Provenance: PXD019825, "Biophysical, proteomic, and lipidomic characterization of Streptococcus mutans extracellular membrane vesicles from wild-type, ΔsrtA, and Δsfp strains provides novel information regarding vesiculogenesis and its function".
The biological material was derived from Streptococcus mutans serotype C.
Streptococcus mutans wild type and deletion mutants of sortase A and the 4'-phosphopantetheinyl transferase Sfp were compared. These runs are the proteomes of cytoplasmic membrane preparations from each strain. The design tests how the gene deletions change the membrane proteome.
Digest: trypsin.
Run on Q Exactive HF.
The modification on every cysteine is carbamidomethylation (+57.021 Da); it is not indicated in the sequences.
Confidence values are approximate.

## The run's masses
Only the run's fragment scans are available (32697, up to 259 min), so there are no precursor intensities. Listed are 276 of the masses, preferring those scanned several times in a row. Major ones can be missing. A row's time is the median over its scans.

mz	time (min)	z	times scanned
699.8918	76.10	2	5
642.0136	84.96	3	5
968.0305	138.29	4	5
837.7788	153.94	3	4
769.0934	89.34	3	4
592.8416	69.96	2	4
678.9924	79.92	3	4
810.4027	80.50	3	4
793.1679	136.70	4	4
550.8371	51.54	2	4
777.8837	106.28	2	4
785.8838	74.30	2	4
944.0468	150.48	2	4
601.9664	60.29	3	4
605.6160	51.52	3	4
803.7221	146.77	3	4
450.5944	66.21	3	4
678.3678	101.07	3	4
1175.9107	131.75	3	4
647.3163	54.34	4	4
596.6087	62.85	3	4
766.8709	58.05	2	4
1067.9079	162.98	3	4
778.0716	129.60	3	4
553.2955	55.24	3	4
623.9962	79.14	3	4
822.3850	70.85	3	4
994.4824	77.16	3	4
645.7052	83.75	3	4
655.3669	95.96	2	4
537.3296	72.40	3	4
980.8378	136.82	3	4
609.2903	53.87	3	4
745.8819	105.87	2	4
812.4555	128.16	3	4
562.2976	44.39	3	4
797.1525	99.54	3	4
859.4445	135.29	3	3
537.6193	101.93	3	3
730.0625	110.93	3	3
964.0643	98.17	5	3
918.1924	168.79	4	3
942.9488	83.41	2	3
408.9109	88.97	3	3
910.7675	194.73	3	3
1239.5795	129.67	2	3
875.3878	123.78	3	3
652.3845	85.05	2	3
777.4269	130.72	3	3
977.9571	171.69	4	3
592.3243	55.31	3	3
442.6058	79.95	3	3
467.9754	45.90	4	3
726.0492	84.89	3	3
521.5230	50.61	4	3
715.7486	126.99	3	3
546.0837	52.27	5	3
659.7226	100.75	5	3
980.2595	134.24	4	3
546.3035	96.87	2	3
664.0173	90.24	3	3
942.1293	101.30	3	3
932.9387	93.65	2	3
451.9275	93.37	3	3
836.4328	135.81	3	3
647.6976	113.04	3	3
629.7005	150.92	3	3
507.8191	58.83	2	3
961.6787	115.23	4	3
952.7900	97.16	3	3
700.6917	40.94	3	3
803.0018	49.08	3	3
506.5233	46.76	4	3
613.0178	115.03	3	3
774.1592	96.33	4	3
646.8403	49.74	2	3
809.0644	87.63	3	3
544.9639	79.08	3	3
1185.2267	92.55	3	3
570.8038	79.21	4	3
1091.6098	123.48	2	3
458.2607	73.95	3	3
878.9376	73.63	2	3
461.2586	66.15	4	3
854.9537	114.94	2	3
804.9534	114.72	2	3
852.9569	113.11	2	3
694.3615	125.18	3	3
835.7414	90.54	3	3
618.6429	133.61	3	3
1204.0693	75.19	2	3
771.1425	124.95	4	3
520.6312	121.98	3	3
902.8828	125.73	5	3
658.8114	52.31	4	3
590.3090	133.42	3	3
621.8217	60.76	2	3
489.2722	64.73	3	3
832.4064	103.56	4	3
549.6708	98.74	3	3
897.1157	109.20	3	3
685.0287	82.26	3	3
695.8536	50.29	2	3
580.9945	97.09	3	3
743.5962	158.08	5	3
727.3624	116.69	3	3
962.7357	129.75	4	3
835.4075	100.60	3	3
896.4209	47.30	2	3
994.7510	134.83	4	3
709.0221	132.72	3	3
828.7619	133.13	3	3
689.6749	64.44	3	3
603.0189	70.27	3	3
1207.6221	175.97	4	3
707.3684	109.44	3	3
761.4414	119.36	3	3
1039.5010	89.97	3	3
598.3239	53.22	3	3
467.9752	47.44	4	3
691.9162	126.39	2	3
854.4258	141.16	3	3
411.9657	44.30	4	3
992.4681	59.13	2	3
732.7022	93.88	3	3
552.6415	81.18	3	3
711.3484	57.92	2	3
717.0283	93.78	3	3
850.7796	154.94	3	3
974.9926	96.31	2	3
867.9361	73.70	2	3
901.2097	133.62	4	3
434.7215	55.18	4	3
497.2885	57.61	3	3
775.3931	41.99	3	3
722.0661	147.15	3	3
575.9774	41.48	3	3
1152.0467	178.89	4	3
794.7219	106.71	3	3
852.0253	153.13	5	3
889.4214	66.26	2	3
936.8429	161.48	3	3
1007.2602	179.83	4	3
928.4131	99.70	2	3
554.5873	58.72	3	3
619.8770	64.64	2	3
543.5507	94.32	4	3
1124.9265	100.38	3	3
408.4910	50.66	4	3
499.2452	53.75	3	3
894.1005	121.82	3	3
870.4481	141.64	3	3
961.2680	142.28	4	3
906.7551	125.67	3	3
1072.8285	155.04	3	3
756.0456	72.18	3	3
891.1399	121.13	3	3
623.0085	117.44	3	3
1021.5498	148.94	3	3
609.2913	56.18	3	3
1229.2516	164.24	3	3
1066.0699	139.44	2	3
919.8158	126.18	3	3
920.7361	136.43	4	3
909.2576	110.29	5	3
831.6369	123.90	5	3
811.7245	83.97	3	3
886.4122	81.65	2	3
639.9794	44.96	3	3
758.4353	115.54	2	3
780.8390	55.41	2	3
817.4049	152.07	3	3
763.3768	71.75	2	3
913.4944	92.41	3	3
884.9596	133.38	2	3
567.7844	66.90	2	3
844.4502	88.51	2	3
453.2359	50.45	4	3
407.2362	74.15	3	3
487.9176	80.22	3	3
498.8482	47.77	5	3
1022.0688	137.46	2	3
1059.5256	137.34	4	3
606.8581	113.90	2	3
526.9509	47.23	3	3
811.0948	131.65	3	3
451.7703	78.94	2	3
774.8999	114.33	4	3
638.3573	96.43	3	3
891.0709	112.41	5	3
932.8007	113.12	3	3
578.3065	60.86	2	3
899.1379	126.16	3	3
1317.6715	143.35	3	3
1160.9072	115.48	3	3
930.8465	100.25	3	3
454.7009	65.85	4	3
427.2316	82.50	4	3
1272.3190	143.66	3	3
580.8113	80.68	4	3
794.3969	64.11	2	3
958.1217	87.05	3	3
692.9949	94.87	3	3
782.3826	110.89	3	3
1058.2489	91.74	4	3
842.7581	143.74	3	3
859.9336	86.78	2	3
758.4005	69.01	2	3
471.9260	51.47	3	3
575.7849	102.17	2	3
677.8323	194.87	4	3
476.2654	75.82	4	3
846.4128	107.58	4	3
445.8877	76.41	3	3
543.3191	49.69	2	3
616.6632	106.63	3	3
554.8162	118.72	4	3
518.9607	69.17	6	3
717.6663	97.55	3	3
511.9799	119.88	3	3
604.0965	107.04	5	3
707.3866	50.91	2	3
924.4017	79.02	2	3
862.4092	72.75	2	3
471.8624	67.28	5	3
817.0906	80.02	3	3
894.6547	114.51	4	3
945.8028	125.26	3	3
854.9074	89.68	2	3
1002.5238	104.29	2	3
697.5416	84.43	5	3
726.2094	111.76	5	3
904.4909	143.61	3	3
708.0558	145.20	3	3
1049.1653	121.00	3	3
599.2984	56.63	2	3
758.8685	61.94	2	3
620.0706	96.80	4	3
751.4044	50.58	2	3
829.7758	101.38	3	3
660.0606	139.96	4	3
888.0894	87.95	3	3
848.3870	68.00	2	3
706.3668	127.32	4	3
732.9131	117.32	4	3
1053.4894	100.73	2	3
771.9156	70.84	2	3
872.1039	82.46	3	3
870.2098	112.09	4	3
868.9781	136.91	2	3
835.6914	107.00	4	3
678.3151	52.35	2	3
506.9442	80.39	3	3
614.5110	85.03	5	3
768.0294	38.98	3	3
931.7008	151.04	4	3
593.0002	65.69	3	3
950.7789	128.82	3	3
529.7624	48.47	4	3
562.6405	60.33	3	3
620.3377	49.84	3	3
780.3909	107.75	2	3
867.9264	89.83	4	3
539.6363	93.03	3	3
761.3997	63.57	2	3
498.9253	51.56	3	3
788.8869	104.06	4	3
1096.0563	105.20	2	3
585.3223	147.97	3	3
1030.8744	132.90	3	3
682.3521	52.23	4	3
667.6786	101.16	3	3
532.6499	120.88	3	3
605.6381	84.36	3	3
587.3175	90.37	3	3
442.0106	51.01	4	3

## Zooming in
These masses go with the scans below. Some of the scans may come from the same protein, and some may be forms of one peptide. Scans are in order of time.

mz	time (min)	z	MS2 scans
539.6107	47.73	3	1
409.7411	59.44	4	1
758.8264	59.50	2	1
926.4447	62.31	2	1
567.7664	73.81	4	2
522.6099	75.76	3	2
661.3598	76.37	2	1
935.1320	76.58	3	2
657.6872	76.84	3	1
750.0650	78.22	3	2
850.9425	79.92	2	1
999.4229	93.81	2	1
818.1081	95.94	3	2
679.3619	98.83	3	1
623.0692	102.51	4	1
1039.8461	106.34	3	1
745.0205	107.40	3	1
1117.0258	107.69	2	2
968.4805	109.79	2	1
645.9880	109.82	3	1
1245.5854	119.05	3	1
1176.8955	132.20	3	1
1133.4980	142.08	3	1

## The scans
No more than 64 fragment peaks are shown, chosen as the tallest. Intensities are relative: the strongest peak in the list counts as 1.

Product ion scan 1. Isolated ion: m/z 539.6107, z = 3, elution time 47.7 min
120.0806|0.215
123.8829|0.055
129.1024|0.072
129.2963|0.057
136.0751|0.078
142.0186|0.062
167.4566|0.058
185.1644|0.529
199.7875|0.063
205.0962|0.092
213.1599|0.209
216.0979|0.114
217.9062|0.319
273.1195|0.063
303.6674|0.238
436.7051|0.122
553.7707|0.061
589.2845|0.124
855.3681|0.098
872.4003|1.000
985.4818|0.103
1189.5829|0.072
Annotated peaks: 120.08 [Imm-F] | 136.08 [Imm-Y] | 185.16 [a2+] | 205.10 [internal-GF] | 213.16 [b2+] | 216.10 [internal-SQ] | 273.12 [internal-SQG] | 436.71 [y7++] | 589.28 [y4+] | 855.37 [y7-NH3+] | 872.40 [y7+] | 985.48 [y8+] | 1189.58 [y10+]
Sequence: LVSQGFLPADNHYR (high, 90%)
Protein: Xaa-Pro dipeptidyl-peptidase (pepX, Q8DVS2)

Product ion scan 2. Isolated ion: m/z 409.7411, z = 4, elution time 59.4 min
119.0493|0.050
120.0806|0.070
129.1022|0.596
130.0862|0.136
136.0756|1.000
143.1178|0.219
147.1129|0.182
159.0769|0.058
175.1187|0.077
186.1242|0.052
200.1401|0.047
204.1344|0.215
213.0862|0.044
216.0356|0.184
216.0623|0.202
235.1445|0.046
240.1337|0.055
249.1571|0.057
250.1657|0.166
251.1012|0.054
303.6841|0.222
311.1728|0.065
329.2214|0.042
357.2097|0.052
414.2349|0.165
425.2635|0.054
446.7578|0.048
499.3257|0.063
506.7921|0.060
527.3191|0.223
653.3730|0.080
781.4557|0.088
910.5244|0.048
Annotated peaks: no assignments
Sequence: unidentified

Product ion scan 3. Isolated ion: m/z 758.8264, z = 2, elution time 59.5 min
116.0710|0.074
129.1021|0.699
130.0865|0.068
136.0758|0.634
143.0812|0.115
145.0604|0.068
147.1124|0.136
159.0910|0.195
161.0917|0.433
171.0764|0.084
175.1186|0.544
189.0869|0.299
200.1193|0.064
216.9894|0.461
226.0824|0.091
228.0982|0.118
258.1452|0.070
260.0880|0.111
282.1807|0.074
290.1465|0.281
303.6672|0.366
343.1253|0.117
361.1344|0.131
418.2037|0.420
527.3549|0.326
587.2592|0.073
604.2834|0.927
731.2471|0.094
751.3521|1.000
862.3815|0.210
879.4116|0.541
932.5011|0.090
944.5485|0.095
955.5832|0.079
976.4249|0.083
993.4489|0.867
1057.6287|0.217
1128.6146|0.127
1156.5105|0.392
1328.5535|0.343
Annotated peaks: 136.08 [Imm-Y] | 145.06 [internal-SG] | 159.09 [Imm-W] | 161.09 [a2+] | 171.08 [b2-H2O+] | 175.12 [y1+] | 189.09 [b2+] | 228.10 [b3-H2O+] | 260.09 [internal-SGD] | 290.15 [y2+] | 343.13 [b4-H2O+] | 361.13 [b4+] | 418.20 [y3+] | 587.26 [y4-NH3+] | 604.28 [y4+] | 751.35 [y5+] | 862.38 [y6-NH3+] | 879.41 [y6+] | 976.42 [y7-NH3+] | 993.45 [y7+] | 1156.51 [y8+] | 1328.55 [y10+]
Sequence: TSGDYNQFWQDR (very high, 99%)
Protein: Xaa-Pro dipeptidyl-peptidase (pepX, Q8DVS2)

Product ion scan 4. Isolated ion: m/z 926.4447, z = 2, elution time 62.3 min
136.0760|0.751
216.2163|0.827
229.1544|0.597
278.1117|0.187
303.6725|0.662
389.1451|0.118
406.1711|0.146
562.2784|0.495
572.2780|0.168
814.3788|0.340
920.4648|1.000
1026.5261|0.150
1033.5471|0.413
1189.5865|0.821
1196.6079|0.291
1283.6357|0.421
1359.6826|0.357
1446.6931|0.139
Annotated peaks: no assignments
Sequence: no confident match

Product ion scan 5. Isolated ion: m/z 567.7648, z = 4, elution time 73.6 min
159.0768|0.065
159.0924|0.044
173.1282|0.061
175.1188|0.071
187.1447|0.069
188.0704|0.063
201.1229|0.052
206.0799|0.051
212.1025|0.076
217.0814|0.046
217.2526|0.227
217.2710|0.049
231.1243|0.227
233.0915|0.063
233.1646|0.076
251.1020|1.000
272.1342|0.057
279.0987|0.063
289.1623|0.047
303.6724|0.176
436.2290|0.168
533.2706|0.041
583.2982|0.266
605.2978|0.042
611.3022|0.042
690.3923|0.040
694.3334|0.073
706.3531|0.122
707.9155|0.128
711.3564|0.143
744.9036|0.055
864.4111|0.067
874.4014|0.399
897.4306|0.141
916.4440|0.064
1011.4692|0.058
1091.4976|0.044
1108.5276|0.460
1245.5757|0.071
Annotated peaks: 159.08 [internal-SA] | 159.09 [Imm-W] | 175.12 [y1+] | 212.10 [internal-PN] | 217.08 [internal-TD] | 251.10 [a2+] | 272.13 [y2-NH3+] | 279.10 [b2+] | 289.16 [y2+] | 436.23 [y3+] | 583.30 [y4+] | 611.30 [y14+++] | 694.33 [y5-NH3+] | 711.36 [y5+] | 897.43 [y6+] | 916.44 [y14++] | 1011.47 [y7+] | 1091.50 [y8-NH3+] | 1108.53 [y8+] | 1245.58 [y9+]
Sequence: DYSATDIEKHPNWQFFNR (very high, 99%)
Protein: YfhO family protein (IGS65_007125, A0AAX1K1T0)

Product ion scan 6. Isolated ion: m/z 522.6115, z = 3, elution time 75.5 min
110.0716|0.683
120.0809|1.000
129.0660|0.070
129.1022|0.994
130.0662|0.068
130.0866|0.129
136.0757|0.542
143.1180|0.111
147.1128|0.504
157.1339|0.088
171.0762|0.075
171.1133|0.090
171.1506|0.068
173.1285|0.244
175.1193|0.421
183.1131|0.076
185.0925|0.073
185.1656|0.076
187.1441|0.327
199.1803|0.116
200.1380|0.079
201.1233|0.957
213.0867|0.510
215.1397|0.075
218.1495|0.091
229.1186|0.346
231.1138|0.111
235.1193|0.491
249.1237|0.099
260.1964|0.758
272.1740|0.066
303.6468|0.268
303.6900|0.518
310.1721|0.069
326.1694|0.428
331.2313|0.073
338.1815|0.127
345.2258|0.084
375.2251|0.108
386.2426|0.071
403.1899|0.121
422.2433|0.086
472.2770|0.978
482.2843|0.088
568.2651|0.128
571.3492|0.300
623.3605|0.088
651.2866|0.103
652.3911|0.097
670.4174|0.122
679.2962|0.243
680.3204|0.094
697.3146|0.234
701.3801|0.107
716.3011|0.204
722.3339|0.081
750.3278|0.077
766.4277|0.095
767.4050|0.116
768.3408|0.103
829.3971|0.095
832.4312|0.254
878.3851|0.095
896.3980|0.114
Annotated peaks: 110.07 [Imm-H] | 120.08 [Imm-F] | 129.10 [y1-H2O+] | 130.09 [y1-NH3+] | 147.11 [y1+] | 185.09 [internal-PD-CO] | 201.12 [internal-DL-CO] | 213.09 [internal-PD] | 229.12 [internal-DL] | 235.12 [b2+] | 260.20 [y2+] | 326.17 [internal-PDL] | 375.23 [y3+] | 403.19 [b3-H2O+] | 472.28 [y4+] | 568.27 [b4+] | 571.35 [y5+] | 652.39 [y6-H2O+] | 670.42 [y6+] | 679.30 [b5-H2O+] | 697.31 [b5+] | 750.33 [b6-H2O+] | 768.34 [b6+] | 878.39 [b7-H2O+] | 896.40 [b7+]
Sequence: HPWFEAQVVPDLK (high, 90%)
Protein: Uracil-DNA glycosylase family protein (IGS65_002125, A0AAX1K3S6)

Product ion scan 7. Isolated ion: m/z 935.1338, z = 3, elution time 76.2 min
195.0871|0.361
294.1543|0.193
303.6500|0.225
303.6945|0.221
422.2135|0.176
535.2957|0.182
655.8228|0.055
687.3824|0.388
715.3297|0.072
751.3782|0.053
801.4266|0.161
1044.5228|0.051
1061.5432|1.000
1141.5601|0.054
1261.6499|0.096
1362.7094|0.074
Annotated peaks: 195.09 [b2+] | 294.15 [b3+] | 422.21 [b4+] | 535.30 [b5+] | 655.82 [b12++] | 687.38 [y6+] | 751.38 [b7+] | 801.43 [y7+] | 1044.52 [y9-NH3+] | 1061.54 [y9+] | 1261.65 [y11+] | 1362.71 [y12+]
Sequence: GHVQITDKSNVMMTSIPYNPGWTVK (high, 90%)
Protein: YfhO family protein (IGS65_007125, A0AAX1K1T0)

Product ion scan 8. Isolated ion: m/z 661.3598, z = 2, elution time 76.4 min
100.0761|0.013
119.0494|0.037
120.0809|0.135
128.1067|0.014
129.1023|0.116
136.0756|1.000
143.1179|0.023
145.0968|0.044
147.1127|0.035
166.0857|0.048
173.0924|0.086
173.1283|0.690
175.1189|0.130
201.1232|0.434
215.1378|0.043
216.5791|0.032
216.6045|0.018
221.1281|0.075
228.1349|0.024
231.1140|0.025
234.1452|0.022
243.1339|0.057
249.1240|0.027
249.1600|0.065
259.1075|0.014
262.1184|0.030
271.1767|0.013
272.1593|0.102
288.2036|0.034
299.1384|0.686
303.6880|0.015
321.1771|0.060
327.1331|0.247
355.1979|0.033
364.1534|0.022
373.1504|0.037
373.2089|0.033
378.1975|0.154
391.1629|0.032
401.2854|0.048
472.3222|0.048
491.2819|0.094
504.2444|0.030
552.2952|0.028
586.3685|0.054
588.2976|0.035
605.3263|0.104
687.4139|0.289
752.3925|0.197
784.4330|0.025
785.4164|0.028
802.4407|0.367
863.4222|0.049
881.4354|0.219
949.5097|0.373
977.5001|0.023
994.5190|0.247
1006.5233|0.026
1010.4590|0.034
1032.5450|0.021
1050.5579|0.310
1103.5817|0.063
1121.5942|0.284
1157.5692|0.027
Annotated peaks: 120.08 [Imm-F] | 145.10 [internal-AT-CO] | 173.09 [internal-AT] | 173.13 [a2+] | 175.12 [y1+] | 201.12 [b2+] | 221.13 [internal-TF-CO] | 231.11 [internal-TF-H2O] | 249.12 [internal-TF] | 271.18 [y2-NH3+] | 272.16 [b3+] | 288.20 [y2+] | 355.20 [b4-H2O+] | 373.21 [b4+] | 401.29 [y3+] | 472.32 [y4+] | 552.30 [y10-H2O++] | 586.37 [y5+] | 687.41 [y6+] | 784.43 [y7-H2O+] | 785.42 [y7-NH3+] | 802.44 [y7+] | 949.51 [y8+] | 1032.55 [y9-H2O+] | 1050.56 [y9+] | 1103.58 [y10-H2O+] | 1121.59 [y10+]
Sequence: SLATFDTNALIR (very high, 99%)
Protein: Xaa-Pro dipeptidyl-peptidase (pepX, Q8DVS2)
Probably co-isolated: YYIEFNLGSSK (2+, m/z 660.83): 147.11 [y1+] | 234.15 [y2+] | 321.18 [y3+] | 327.13 [b2+] | 378.20 [y4+] | 491.28 [y5+] | 605.33 [y6+] | 752.39 [y7+] | 881.44 [y8+] | 994.52 [y9+]

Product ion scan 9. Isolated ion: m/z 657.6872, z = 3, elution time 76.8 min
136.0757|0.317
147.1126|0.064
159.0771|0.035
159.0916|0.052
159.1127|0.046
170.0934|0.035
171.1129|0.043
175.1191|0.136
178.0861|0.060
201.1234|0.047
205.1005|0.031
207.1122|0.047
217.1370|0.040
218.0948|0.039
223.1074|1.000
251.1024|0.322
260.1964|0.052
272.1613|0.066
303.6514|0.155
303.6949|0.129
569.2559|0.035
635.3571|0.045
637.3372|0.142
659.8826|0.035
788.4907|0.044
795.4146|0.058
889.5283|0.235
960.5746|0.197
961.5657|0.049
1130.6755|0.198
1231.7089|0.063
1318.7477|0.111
Annotated peaks: 136.08 [Imm-Y] | 147.11 [y1+] | 159.08 [internal-GT] | 171.11 [internal-LG] | 223.11 [a2+] | 251.10 [b2+] | 260.20 [y2+] | 272.16 [internal-LGT] | 659.88 [y13++] | 788.49 [y7+] | 889.53 [y8+] | 960.57 [y9+] | 1130.68 [y11+] | 1231.71 [y12+] | 1318.75 [y13+]
Sequence: SYLGTMSTGLATTGIKELK (very high, 99%)
Protein: Xaa-Pro dipeptidyl-peptidase (pepX, Q8DVS2)

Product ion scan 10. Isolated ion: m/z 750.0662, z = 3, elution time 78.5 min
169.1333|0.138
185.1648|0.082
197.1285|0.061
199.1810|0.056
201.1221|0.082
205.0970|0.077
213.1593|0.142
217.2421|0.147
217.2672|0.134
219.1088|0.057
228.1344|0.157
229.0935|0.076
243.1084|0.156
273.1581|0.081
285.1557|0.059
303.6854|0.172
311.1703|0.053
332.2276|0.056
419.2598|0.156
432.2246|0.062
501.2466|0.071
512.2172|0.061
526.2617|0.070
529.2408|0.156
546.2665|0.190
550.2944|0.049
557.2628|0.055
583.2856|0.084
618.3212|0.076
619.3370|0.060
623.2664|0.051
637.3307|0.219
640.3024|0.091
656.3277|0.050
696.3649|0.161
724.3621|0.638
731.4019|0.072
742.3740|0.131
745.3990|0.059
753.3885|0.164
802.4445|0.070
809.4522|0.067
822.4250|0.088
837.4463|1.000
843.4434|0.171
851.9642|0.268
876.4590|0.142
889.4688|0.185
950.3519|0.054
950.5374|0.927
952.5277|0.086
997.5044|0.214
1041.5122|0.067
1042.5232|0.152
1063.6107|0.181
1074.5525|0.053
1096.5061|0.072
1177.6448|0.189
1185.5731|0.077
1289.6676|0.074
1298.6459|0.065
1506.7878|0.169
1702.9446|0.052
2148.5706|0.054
Annotated peaks: 169.13 [internal-PV-CO] | 197.13 [internal-PV] | 201.12 [internal-LS] | 205.10 [b2+] | 228.13 [internal-IN] | 229.09 [internal-NN] | 243.11 [internal-NQ] | 285.16 [internal-GIN] | 311.17 [internal-NPV] | 332.23 [y3+] | 419.26 [y4+] | 432.22 [b4+] | 526.26 [internal-PVSNQ] | 529.24 [b5-NH3+] | 546.27 [b5+] | 550.29 [y5+] | 637.33 [y6+] | 640.30 [internal-PVSNQN] | 724.36 [y7+] | 742.37 [b7+] | 745.40 [y14-NH3++] | 837.45 [y8+] | 843.44 [y16-NH3++] | 851.96 [y16++] | 950.54 [y9+] | 1042.52 [b20-H2O++] | 1063.61 [y10+] | 1177.64 [y11+] | 1185.57 [b11+] | 1298.65 [b12+] | 1506.79 [y14+]
Sequence: FGINNPVSNQNIILSSMSGKK (very high, 99%)
Protein: YfhO family protein (IGS65_007125, A0AAX1K1T0)

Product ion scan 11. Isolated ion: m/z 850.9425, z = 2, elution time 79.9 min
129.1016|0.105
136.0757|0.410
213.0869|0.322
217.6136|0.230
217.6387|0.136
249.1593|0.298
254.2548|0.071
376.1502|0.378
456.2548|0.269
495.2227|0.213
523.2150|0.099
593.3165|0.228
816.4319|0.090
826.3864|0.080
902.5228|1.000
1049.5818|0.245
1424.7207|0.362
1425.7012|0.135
Annotated peaks: 136.08 [Imm-Y] | 213.09 [internal-PD] | 249.16 [a2+] | 376.15 [internal-PDY] | 456.25 [y4+] | 523.22 [internal-PDYF] | 593.32 [y5+] | 902.52 [y8+] | 1049.58 [y9+] | 1424.72 [y12+]
Sequence: YLPDYFPLVHPSPR (high, 90%)
Protein: Uracil-DNA glycosylase family protein (IGS65_002125, A0AAX1K3S6)

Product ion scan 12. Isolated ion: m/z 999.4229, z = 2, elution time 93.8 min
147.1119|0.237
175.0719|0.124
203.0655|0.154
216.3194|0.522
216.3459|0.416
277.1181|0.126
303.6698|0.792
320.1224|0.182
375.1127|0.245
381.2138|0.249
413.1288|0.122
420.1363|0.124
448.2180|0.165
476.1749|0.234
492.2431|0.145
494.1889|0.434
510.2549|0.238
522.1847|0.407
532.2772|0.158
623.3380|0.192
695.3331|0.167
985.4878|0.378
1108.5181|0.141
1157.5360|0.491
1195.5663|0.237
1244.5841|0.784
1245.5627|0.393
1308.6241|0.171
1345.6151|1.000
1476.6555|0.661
Annotated peaks: 147.11 [y1+] | 175.07 [a2+] | 203.07 [b2+] | 320.12 [internal-DGF] | 375.11 [b4+] | 381.21 [y3+] | 492.24 [y4-H2O+] | 494.19 [a5+] | 510.25 [y4+] | 522.18 [b5+] | 623.34 [y5+] | 985.49 [y8+] | 1157.54 [y10+] | 1244.58 [y11+] | 1345.62 [y12+] | 1476.66 [y13+]
Sequence: DSDGFMTSGDYAQIESFK (very high, 99%)
Protein: Xaa-Pro dipeptidyl-peptidase (pepX, Q8DVS2)

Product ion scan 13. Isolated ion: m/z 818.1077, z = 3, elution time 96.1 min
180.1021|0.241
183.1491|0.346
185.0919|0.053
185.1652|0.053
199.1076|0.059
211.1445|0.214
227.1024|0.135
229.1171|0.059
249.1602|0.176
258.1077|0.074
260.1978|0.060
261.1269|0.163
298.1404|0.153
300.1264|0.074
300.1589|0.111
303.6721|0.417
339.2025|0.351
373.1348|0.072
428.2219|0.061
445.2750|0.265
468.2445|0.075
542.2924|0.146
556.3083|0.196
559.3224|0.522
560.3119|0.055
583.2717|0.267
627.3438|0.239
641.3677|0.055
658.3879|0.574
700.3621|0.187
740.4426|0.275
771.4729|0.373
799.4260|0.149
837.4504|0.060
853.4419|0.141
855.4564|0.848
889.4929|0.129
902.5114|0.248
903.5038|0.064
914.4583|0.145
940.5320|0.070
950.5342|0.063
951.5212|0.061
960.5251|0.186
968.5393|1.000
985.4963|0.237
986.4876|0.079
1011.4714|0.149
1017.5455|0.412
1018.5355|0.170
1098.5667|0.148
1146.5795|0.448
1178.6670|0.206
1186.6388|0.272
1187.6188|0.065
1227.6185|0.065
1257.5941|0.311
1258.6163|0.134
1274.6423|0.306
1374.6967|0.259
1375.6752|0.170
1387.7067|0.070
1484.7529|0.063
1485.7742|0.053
Annotated peaks: 183.15 [internal-LP-CO] | 211.14 [internal-LP] | 229.12 [internal-ID] | 258.11 [internal-QE] | 260.20 [y2+] | 339.20 [internal-PIQ] | 373.13 [internal-QED] | 445.28 [y4+] | 468.24 [internal-PIQE] | 542.29 [y5-NH3+] | 556.31 [b5+] | 559.32 [y5+] | 583.27 [internal-PIQED] | 627.34 [b6+] | 641.37 [y6-NH3+] | 658.39 [y6+] | 740.44 [b7+] | 771.47 [y7+] | 799.43 [y14++] | 837.45 [b8-H2O+] | 855.46 [b8+] | 902.51 [y8+] | 950.53 [b9-H2O+] | 951.52 [b9-NH3+] | 968.54 [b9+] | 1017.55 [y9+] | 1146.58 [y10+] | 1178.67 [b11+] | 1257.59 [y11-NH3+] | 1274.64 [y11+] | 1387.71 [y12+] | 1484.75 [y13+]
Sequence: KANEIAIDLPIQEDMLVNGQIK (very high, 99%)
Protein: Xaa-Pro dipeptidyl-peptidase (pepX, Q8DVS2)

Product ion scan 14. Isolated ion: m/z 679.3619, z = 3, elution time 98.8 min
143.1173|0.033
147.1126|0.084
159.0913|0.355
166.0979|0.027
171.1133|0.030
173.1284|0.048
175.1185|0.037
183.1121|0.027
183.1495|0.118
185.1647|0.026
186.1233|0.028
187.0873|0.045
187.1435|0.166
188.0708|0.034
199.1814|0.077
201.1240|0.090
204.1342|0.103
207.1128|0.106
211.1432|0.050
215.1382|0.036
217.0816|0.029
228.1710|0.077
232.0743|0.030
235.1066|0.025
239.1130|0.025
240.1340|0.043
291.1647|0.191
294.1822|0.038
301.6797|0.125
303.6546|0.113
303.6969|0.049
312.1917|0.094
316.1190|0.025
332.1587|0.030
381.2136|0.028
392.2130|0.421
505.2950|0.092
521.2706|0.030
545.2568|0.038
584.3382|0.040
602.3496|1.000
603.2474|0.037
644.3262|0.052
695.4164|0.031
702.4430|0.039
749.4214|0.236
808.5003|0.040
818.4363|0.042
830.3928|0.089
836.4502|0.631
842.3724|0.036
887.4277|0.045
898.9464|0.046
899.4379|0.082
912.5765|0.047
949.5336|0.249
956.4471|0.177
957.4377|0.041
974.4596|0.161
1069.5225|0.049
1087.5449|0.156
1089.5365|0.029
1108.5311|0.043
Annotated peaks: 147.11 [y1+] | 159.09 [Imm-W] | 173.13 [internal-SL-CO] | 183.11 [internal-SL-H2O] | 186.12 [y2-H2O+] | 187.14 [internal-IT-CO] | 201.12 [internal-SL] | 204.13 [y2+] | 207.11 [internal-SF-CO] | 211.14 [b2-NH3+] | 215.14 [internal-IT] | 217.08 [internal-TD] | 228.17 [b2+] | 235.11 [internal-SF] | 291.16 [y3+] | 301.68 [y6++] | 312.19 [b3-NH3+] | 332.16 [internal-SFP] | 392.21 [y4+] | 505.30 [y5+] | 584.34 [y6-H2O+] | 602.35 [y6+] | 644.33 [b6+] | 749.42 [y7+] | 818.44 [y8-H2O+] | 830.39 [b7+] | 836.45 [y8+] | 887.43 [b8+] | 949.53 [y9+] | 956.45 [b9-H2O+] | 957.44 [b9-NH3+] | 974.46 [b9+] | 1069.52 [b10-H2O+] | 1087.54 [b10+]
Sequence: VKTDEAWGSLLSFPITSGK (very high, 99%)
Protein: YfhO family protein (IGS65_007125, A0AAX1K1T0)

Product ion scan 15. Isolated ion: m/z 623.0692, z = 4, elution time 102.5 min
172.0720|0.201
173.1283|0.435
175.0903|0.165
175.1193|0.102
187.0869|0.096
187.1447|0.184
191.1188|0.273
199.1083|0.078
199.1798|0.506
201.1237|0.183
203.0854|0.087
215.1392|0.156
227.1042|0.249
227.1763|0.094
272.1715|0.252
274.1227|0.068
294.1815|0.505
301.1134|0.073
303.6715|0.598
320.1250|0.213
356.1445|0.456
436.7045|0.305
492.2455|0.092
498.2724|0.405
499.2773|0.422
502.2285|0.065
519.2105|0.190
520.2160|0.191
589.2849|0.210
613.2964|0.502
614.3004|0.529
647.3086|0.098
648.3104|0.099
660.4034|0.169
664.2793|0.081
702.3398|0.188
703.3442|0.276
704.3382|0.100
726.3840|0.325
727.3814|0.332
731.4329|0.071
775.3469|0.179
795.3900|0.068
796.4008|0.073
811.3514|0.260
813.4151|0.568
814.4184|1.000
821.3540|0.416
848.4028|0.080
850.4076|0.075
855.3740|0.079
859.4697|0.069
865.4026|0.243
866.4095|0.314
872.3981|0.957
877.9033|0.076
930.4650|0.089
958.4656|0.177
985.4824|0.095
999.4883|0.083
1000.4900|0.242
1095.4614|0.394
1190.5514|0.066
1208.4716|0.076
Relative to scan 1, the neutral mass is about 872.44 Da heavier. The peaks in common include that scan's y4+, y7+, y7++ and y8+.
Annotated peaks: 172.07 [b2+] | 175.12 [y1+] | 436.70 [y7++] | 589.28 [y4+] | 613.30 [b6-NH3+] | 775.35 [y6+] | 855.37 [y7-NH3+] | 872.40 [y7+] | 930.47 [y16++] | 985.48 [y8+]
Sequence: NGMTLIDKLVSQGFLPADNHYR (high, 90%)
Protein: Xaa-Pro dipeptidyl-peptidase (pepX, Q8DVS2)
Probably co-isolated: AFKPEEYWSIDGFFK (3+, m/z 621.97): 294.18 [y2+] | 498.27 [y4+] | 726.38 [y6+] | 813.42 [y7+] | 865.40 [b7+] | 999.49 [y8+]

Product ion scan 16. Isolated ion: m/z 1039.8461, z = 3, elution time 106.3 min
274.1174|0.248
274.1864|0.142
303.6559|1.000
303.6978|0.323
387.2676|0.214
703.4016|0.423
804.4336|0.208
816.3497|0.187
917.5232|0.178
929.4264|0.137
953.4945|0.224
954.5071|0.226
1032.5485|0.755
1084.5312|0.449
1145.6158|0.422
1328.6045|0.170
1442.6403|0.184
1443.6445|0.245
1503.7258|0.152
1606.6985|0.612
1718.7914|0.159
Annotated peaks: 274.19 [y2+] | 387.27 [y3+] | 703.40 [y6+] | 804.43 [y7+] | 816.35 [b7+] | 917.52 [y8+] | 929.43 [b8+] | 1032.55 [y9+] | 1145.62 [y10+] | 1503.73 [y13+] | 1718.79 [y15+]
Sequence: TPNQEM(ox)VLQLQTSQDDQLDLTNMALVR (high, 90%)
Protein: YfhO family protein (IGS65_007125, A0AAX1K1T0)

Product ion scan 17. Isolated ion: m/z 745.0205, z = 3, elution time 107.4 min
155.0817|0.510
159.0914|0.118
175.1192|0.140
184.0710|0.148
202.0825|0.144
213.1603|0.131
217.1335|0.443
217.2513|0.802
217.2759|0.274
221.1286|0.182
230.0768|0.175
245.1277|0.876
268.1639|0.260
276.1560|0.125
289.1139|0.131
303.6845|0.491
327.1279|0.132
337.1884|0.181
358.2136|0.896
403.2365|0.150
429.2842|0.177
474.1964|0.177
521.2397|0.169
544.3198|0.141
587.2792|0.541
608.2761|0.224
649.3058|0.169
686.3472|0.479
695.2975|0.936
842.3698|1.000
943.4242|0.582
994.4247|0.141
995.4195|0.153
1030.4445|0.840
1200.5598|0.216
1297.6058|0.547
Annotated peaks: 155.08 [internal-PG] | 202.08 [a2+] | 213.16 [internal-LV] | 217.13 [internal-PF-CO] | 230.08 [b2+] | 245.13 [internal-PF] | 268.16 [internal-PGL] | 276.16 [y2+] | 289.11 [internal-SSN] | 327.13 [b3+] | 358.21 [internal-PFL] | 474.20 [b4+] | 521.24 [y4+] | 587.28 [b5+] | 608.28 [y5+] | 649.31 [y12++] | 686.35 [b6+] | 695.30 [y6+] | 842.37 [y7+] | 943.42 [y8+] | 1030.44 [y9+] | 1200.56 [y11+] | 1297.61 [y12+]
Sequence: NDPFLVSYPGLSTFSSNMEK (very high, 99%)
Protein: YfhO family protein (IGS65_007125, A0AAX1K1T0)

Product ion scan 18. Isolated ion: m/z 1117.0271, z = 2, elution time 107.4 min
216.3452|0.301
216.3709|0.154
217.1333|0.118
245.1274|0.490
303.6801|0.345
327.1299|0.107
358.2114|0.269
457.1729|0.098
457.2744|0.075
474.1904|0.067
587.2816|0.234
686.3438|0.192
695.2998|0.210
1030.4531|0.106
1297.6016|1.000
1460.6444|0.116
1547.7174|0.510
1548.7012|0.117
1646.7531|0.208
The same neutral mass as scan 17, at another charge and at about the same time. The peaks in common include that scan's b3+, b4+, b5+, b6+, y6+, y9+ and y12+.
Annotated peaks: 217.13 [internal-PF-CO] | 245.13 [internal-PF] | 327.13 [b3+] | 358.21 [internal-PFL] | 457.17 [b4-NH3+] | 474.19 [b4+] | 587.28 [b5+] | 686.34 [b6+] | 695.30 [y6+] | 1030.45 [y9+] | 1297.60 [y12+] | 1460.64 [y13+] | 1547.72 [y14+] | 1646.75 [y15+]
Sequence: NDPFLVSYPGLSTFSSNMEK (high, 90%)
Protein: YfhO family protein (IGS65_007125, A0AAX1K1T0)

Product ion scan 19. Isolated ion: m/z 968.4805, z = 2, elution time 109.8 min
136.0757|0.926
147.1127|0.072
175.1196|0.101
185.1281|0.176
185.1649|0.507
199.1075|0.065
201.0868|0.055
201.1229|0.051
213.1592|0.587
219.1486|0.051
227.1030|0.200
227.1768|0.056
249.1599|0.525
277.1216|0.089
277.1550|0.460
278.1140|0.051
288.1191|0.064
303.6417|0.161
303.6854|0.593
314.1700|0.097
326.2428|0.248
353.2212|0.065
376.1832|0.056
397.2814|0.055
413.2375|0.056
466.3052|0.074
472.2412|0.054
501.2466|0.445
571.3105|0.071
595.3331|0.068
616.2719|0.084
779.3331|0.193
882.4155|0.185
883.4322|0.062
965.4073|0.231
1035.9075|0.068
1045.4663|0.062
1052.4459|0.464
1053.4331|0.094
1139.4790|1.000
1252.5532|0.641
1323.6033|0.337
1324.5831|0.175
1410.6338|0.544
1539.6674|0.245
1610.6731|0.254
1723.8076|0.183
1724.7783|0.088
Annotated peaks: 136.08 [Imm-Y] | 175.12 [y1+] | 185.13 [internal-IA] | 185.16 [a2+] | 201.09 [internal-AE] | 201.12 [internal-IS] | 213.16 [b2+] | 227.18 [internal-II] | 288.12 [internal-AES] | 314.17 [internal-IAE] | 326.24 [b3+] | 397.28 [b4+] | 501.25 [y3+] | 616.27 [y4+] | 779.33 [y5+] | 965.41 [y6+] | 1052.45 [y7+] | 1139.48 [y8+] | 1252.55 [y9+] | 1323.60 [y10+] | 1410.63 [y11+] | 1539.67 [y12+] | 1723.81 [y14+]
Sequence: VIIAESAISSWYDYYR (very high, 99%)
Protein: Xaa-Pro dipeptidyl-peptidase (pepX, Q8DVS2)

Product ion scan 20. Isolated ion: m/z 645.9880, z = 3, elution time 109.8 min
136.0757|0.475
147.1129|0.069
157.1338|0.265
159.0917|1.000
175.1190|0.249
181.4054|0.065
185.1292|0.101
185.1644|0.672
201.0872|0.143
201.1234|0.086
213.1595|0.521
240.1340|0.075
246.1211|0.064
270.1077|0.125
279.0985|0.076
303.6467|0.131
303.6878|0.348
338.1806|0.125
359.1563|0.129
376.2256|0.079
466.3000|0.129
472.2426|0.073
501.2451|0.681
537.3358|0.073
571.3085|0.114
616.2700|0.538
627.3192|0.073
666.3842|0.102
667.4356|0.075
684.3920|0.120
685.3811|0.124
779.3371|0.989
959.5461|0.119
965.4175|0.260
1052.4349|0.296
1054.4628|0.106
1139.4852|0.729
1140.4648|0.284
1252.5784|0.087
The same neutral mass as scan 19, at another charge and at about the same time. Shared peaks include that scan's y1+, y3+, y4+, y5+, y6+, y7+, y8+ and y9+.
Annotated peaks: 136.08 [Imm-Y] | 157.13 [internal-IA-CO] | 159.09 [Imm-W] | 175.12 [y1+] | 185.13 [internal-IA] | 185.16 [a2+] | 201.09 [internal-AE] | 201.12 [internal-IS] | 213.16 [b2+] | 279.10 [internal-YD] | 338.18 [y2+] | 359.16 [internal-AESA] | 501.25 [y3+] | 616.27 [y4+] | 666.38 [b7-H2O+] | 684.39 [b7+] | 779.34 [y5+] | 965.42 [y6+] | 1052.43 [y7+] | 1139.49 [y8+] | 1252.58 [y9+]
Sequence: VIIAESAISSWYDYYR (very high, 99%)
Protein: Xaa-Pro dipeptidyl-peptidase (pepX, Q8DVS2)

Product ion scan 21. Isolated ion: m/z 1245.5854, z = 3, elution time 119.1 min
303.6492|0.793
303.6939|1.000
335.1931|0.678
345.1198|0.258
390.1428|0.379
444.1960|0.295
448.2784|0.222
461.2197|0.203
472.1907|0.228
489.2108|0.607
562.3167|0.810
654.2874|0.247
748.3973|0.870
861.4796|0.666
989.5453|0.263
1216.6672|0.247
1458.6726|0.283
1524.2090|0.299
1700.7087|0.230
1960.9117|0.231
Annotated peaks: 335.19 [y3+] | 390.14 [b4+] | 448.28 [y4+] | 461.22 [a5+] | 472.19 [b5-NH3+] | 489.21 [b5+] | 562.32 [y5+] | 748.40 [y6+] | 861.48 [y7+] | 989.55 [y8+] | 1216.67 [y10+]
Sequence: SMGNVSIMLNNQWYHYSQSYDQVQLWNLTSK (high, 90%)
Protein: YfhO family protein (IGS65_007125, A0AAX1K1T0)

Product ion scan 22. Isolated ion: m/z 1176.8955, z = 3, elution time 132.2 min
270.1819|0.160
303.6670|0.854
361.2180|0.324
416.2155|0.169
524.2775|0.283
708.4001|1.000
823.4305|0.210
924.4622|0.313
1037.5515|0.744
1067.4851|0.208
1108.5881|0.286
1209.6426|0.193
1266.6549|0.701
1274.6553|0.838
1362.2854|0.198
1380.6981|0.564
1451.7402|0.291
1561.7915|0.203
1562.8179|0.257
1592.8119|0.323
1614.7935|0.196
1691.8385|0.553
Annotated peaks: 361.22 [y3+] | 416.22 [b4+] | 524.28 [y4+] | 708.40 [y6+] | 823.43 [y7+] | 924.46 [y8+] | 1037.55 [y9+] | 1108.59 [y10+] | 1209.64 [y11+] | 1266.65 [y12+] | 1380.70 [y13+] | 1451.74 [y14+] | 1614.79 [y15+]
Sequence: STINLFNSM(ox)GDVGGNAATFYANGTALTDALYSVR at M+1 (moderate, 70%) / STINLFN(deam)SM(ox)GDVGGNAATFYANGTALTDALYSVR (very low, 10%) / STINLFNSM(ox)GDVGGN(deam)AATFYANGTALTDALYSVR (very low, 10%)
The extra dalton could be deamidation or an isotope peak.
Protein: YfhO family protein (IGS65_007125, A0AAX1K1T0)

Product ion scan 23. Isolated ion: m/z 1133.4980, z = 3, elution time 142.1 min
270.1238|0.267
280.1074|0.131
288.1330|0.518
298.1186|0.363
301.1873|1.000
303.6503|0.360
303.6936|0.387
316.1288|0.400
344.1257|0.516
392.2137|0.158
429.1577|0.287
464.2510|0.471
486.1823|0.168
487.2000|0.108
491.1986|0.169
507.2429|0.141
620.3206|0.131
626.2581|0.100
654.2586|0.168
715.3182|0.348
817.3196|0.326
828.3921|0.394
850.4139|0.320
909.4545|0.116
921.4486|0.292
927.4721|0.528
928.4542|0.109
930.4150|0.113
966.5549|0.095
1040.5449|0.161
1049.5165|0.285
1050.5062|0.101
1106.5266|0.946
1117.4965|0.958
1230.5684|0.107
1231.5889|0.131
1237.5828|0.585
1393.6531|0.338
Annotated peaks: 288.13 [a2+] | 298.12 [b2-H2O+] | 301.19 [y3+] | 316.13 [b2+] | 344.13 [internal-PMD] | 429.16 [b3-H2O+] | 464.25 [y4+] | 486.18 [b4-H2O+] | 491.20 [internal-PMDF] | 654.26 [internal-PMDFY] | 817.32 [internal-PMDFYY] | 1117.50 [y9+] | 1230.57 [y10+]
Sequence: EWMGVDYDTFYHSGYFAVIPMDFYYPGK (low, 60%) / another sequence or form (low, 40%)
Protein: Uracil-DNA glycosylase family protein (IGS65_002125, A0AAX1K3S6), if the peptide is right
Probably co-isolated: DLIEEDLVITVADKPVALAGVMGGAATEIDASSK (3+, m/z 1133.59): 392.21 [y4+] | 507.24 [y5+] | 620.32 [y6+] | 715.32 [b6+] | 828.39 [b7+] | 850.41 [y8+] | 921.45 [y9+] | 927.47 [b8+] | 1040.54 [b9+] | 1049.52 [y11+] | 1106.53 [y12+] | 1393.65 [y15+]

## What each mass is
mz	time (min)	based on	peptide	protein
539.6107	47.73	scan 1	LVSQGFLPADNHYR	pepX
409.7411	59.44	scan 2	unknown	-
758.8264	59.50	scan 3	TSGDYNQFWQDR	pepX
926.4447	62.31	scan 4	unknown	-
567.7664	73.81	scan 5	DYSATDIEKHPNWQFFNR	YfhO family protein (A0AAX1K1T0)
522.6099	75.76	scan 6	HPWFEAQVVPDLK	Uracil-DNA glycosylase family protein (A0AAX1K3S6)
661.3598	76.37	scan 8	SLATFDTNALIR	pepX
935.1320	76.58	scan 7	GHVQITDKSNVMMTSIPYNPGWTVK	YfhO family protein (A0AAX1K1T0)
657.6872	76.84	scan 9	SYLGTMSTGLATTGIKELK	pepX
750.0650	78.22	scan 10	FGINNPVSNQNIILSSMSGKK	YfhO family protein (A0AAX1K1T0)
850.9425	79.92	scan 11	YLPDYFPLVHPSPR	Uracil-DNA glycosylase family protein (A0AAX1K3S6)
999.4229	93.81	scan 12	DSDGFMTSGDYAQIESFK	pepX
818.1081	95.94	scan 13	KANEIAIDLPIQEDMLVNGQIK	pepX
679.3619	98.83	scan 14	VKTDEAWGSLLSFPITSGK	YfhO family protein (A0AAX1K1T0)
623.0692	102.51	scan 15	NGMTLIDKLVSQGFLPADNHYR	pepX
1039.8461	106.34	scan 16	TPNQEM(ox)VLQLQTSQDDQLDLTNMALVR	YfhO family protein (A0AAX1K1T0)
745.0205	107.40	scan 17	NDPFLVSYPGLSTFSSNMEK	YfhO family protein (A0AAX1K1T0)
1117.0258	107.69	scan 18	NDPFLVSYPGLSTFSSNMEK	YfhO family protein (A0AAX1K1T0)
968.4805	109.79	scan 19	VIIAESAISSWYDYYR	pepX
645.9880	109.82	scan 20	VIIAESAISSWYDYYR	pepX
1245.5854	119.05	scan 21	SMGNVSIMLNNQWYHYSQSYDQVQLWNLTSK	YfhO family protein (A0AAX1K1T0)
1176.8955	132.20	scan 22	STINLFNSM(ox)GDVGGNAATFYANGTALTDALYSVR at M+1 (uncertain)	YfhO family protein (A0AAX1K1T0)
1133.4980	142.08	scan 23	EWMGVDYDTFYHSGYFAVIPMDFYYPGK (uncertain)	Uracil-DNA glycosylase family protein (A0AAX1K3S6), if the peptide is right

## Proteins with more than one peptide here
- Scans 1, 3, 8, 9, 12, 13, 15, 19 and 20: 8 peptides of Xaa-Pro dipeptidyl-peptidase (pepX, Q8DVS2). These scans cover residues 132-153, 159-170, 295-312, 349-383, 437-448 and 595-616 of its 758 residues.
- Scans 5, 7, 10, 14, 16, 17, 18, 21 and 22: 8 peptides of YfhO family protein (IGS65_007125, A0AAX1K1T0). These scans cover residues 593-646, 653-670, 714-734, 796-853, 883-907 and 913-931 of its 974 residues.
- Scans 6 and 11: 2 peptides of Uracil-DNA glycosylase family protein (IGS65_002125, A0AAX1K3S6). These scans cover residues 152-165 and 173-185 of its 195 residues. Scan 23 may belong here too.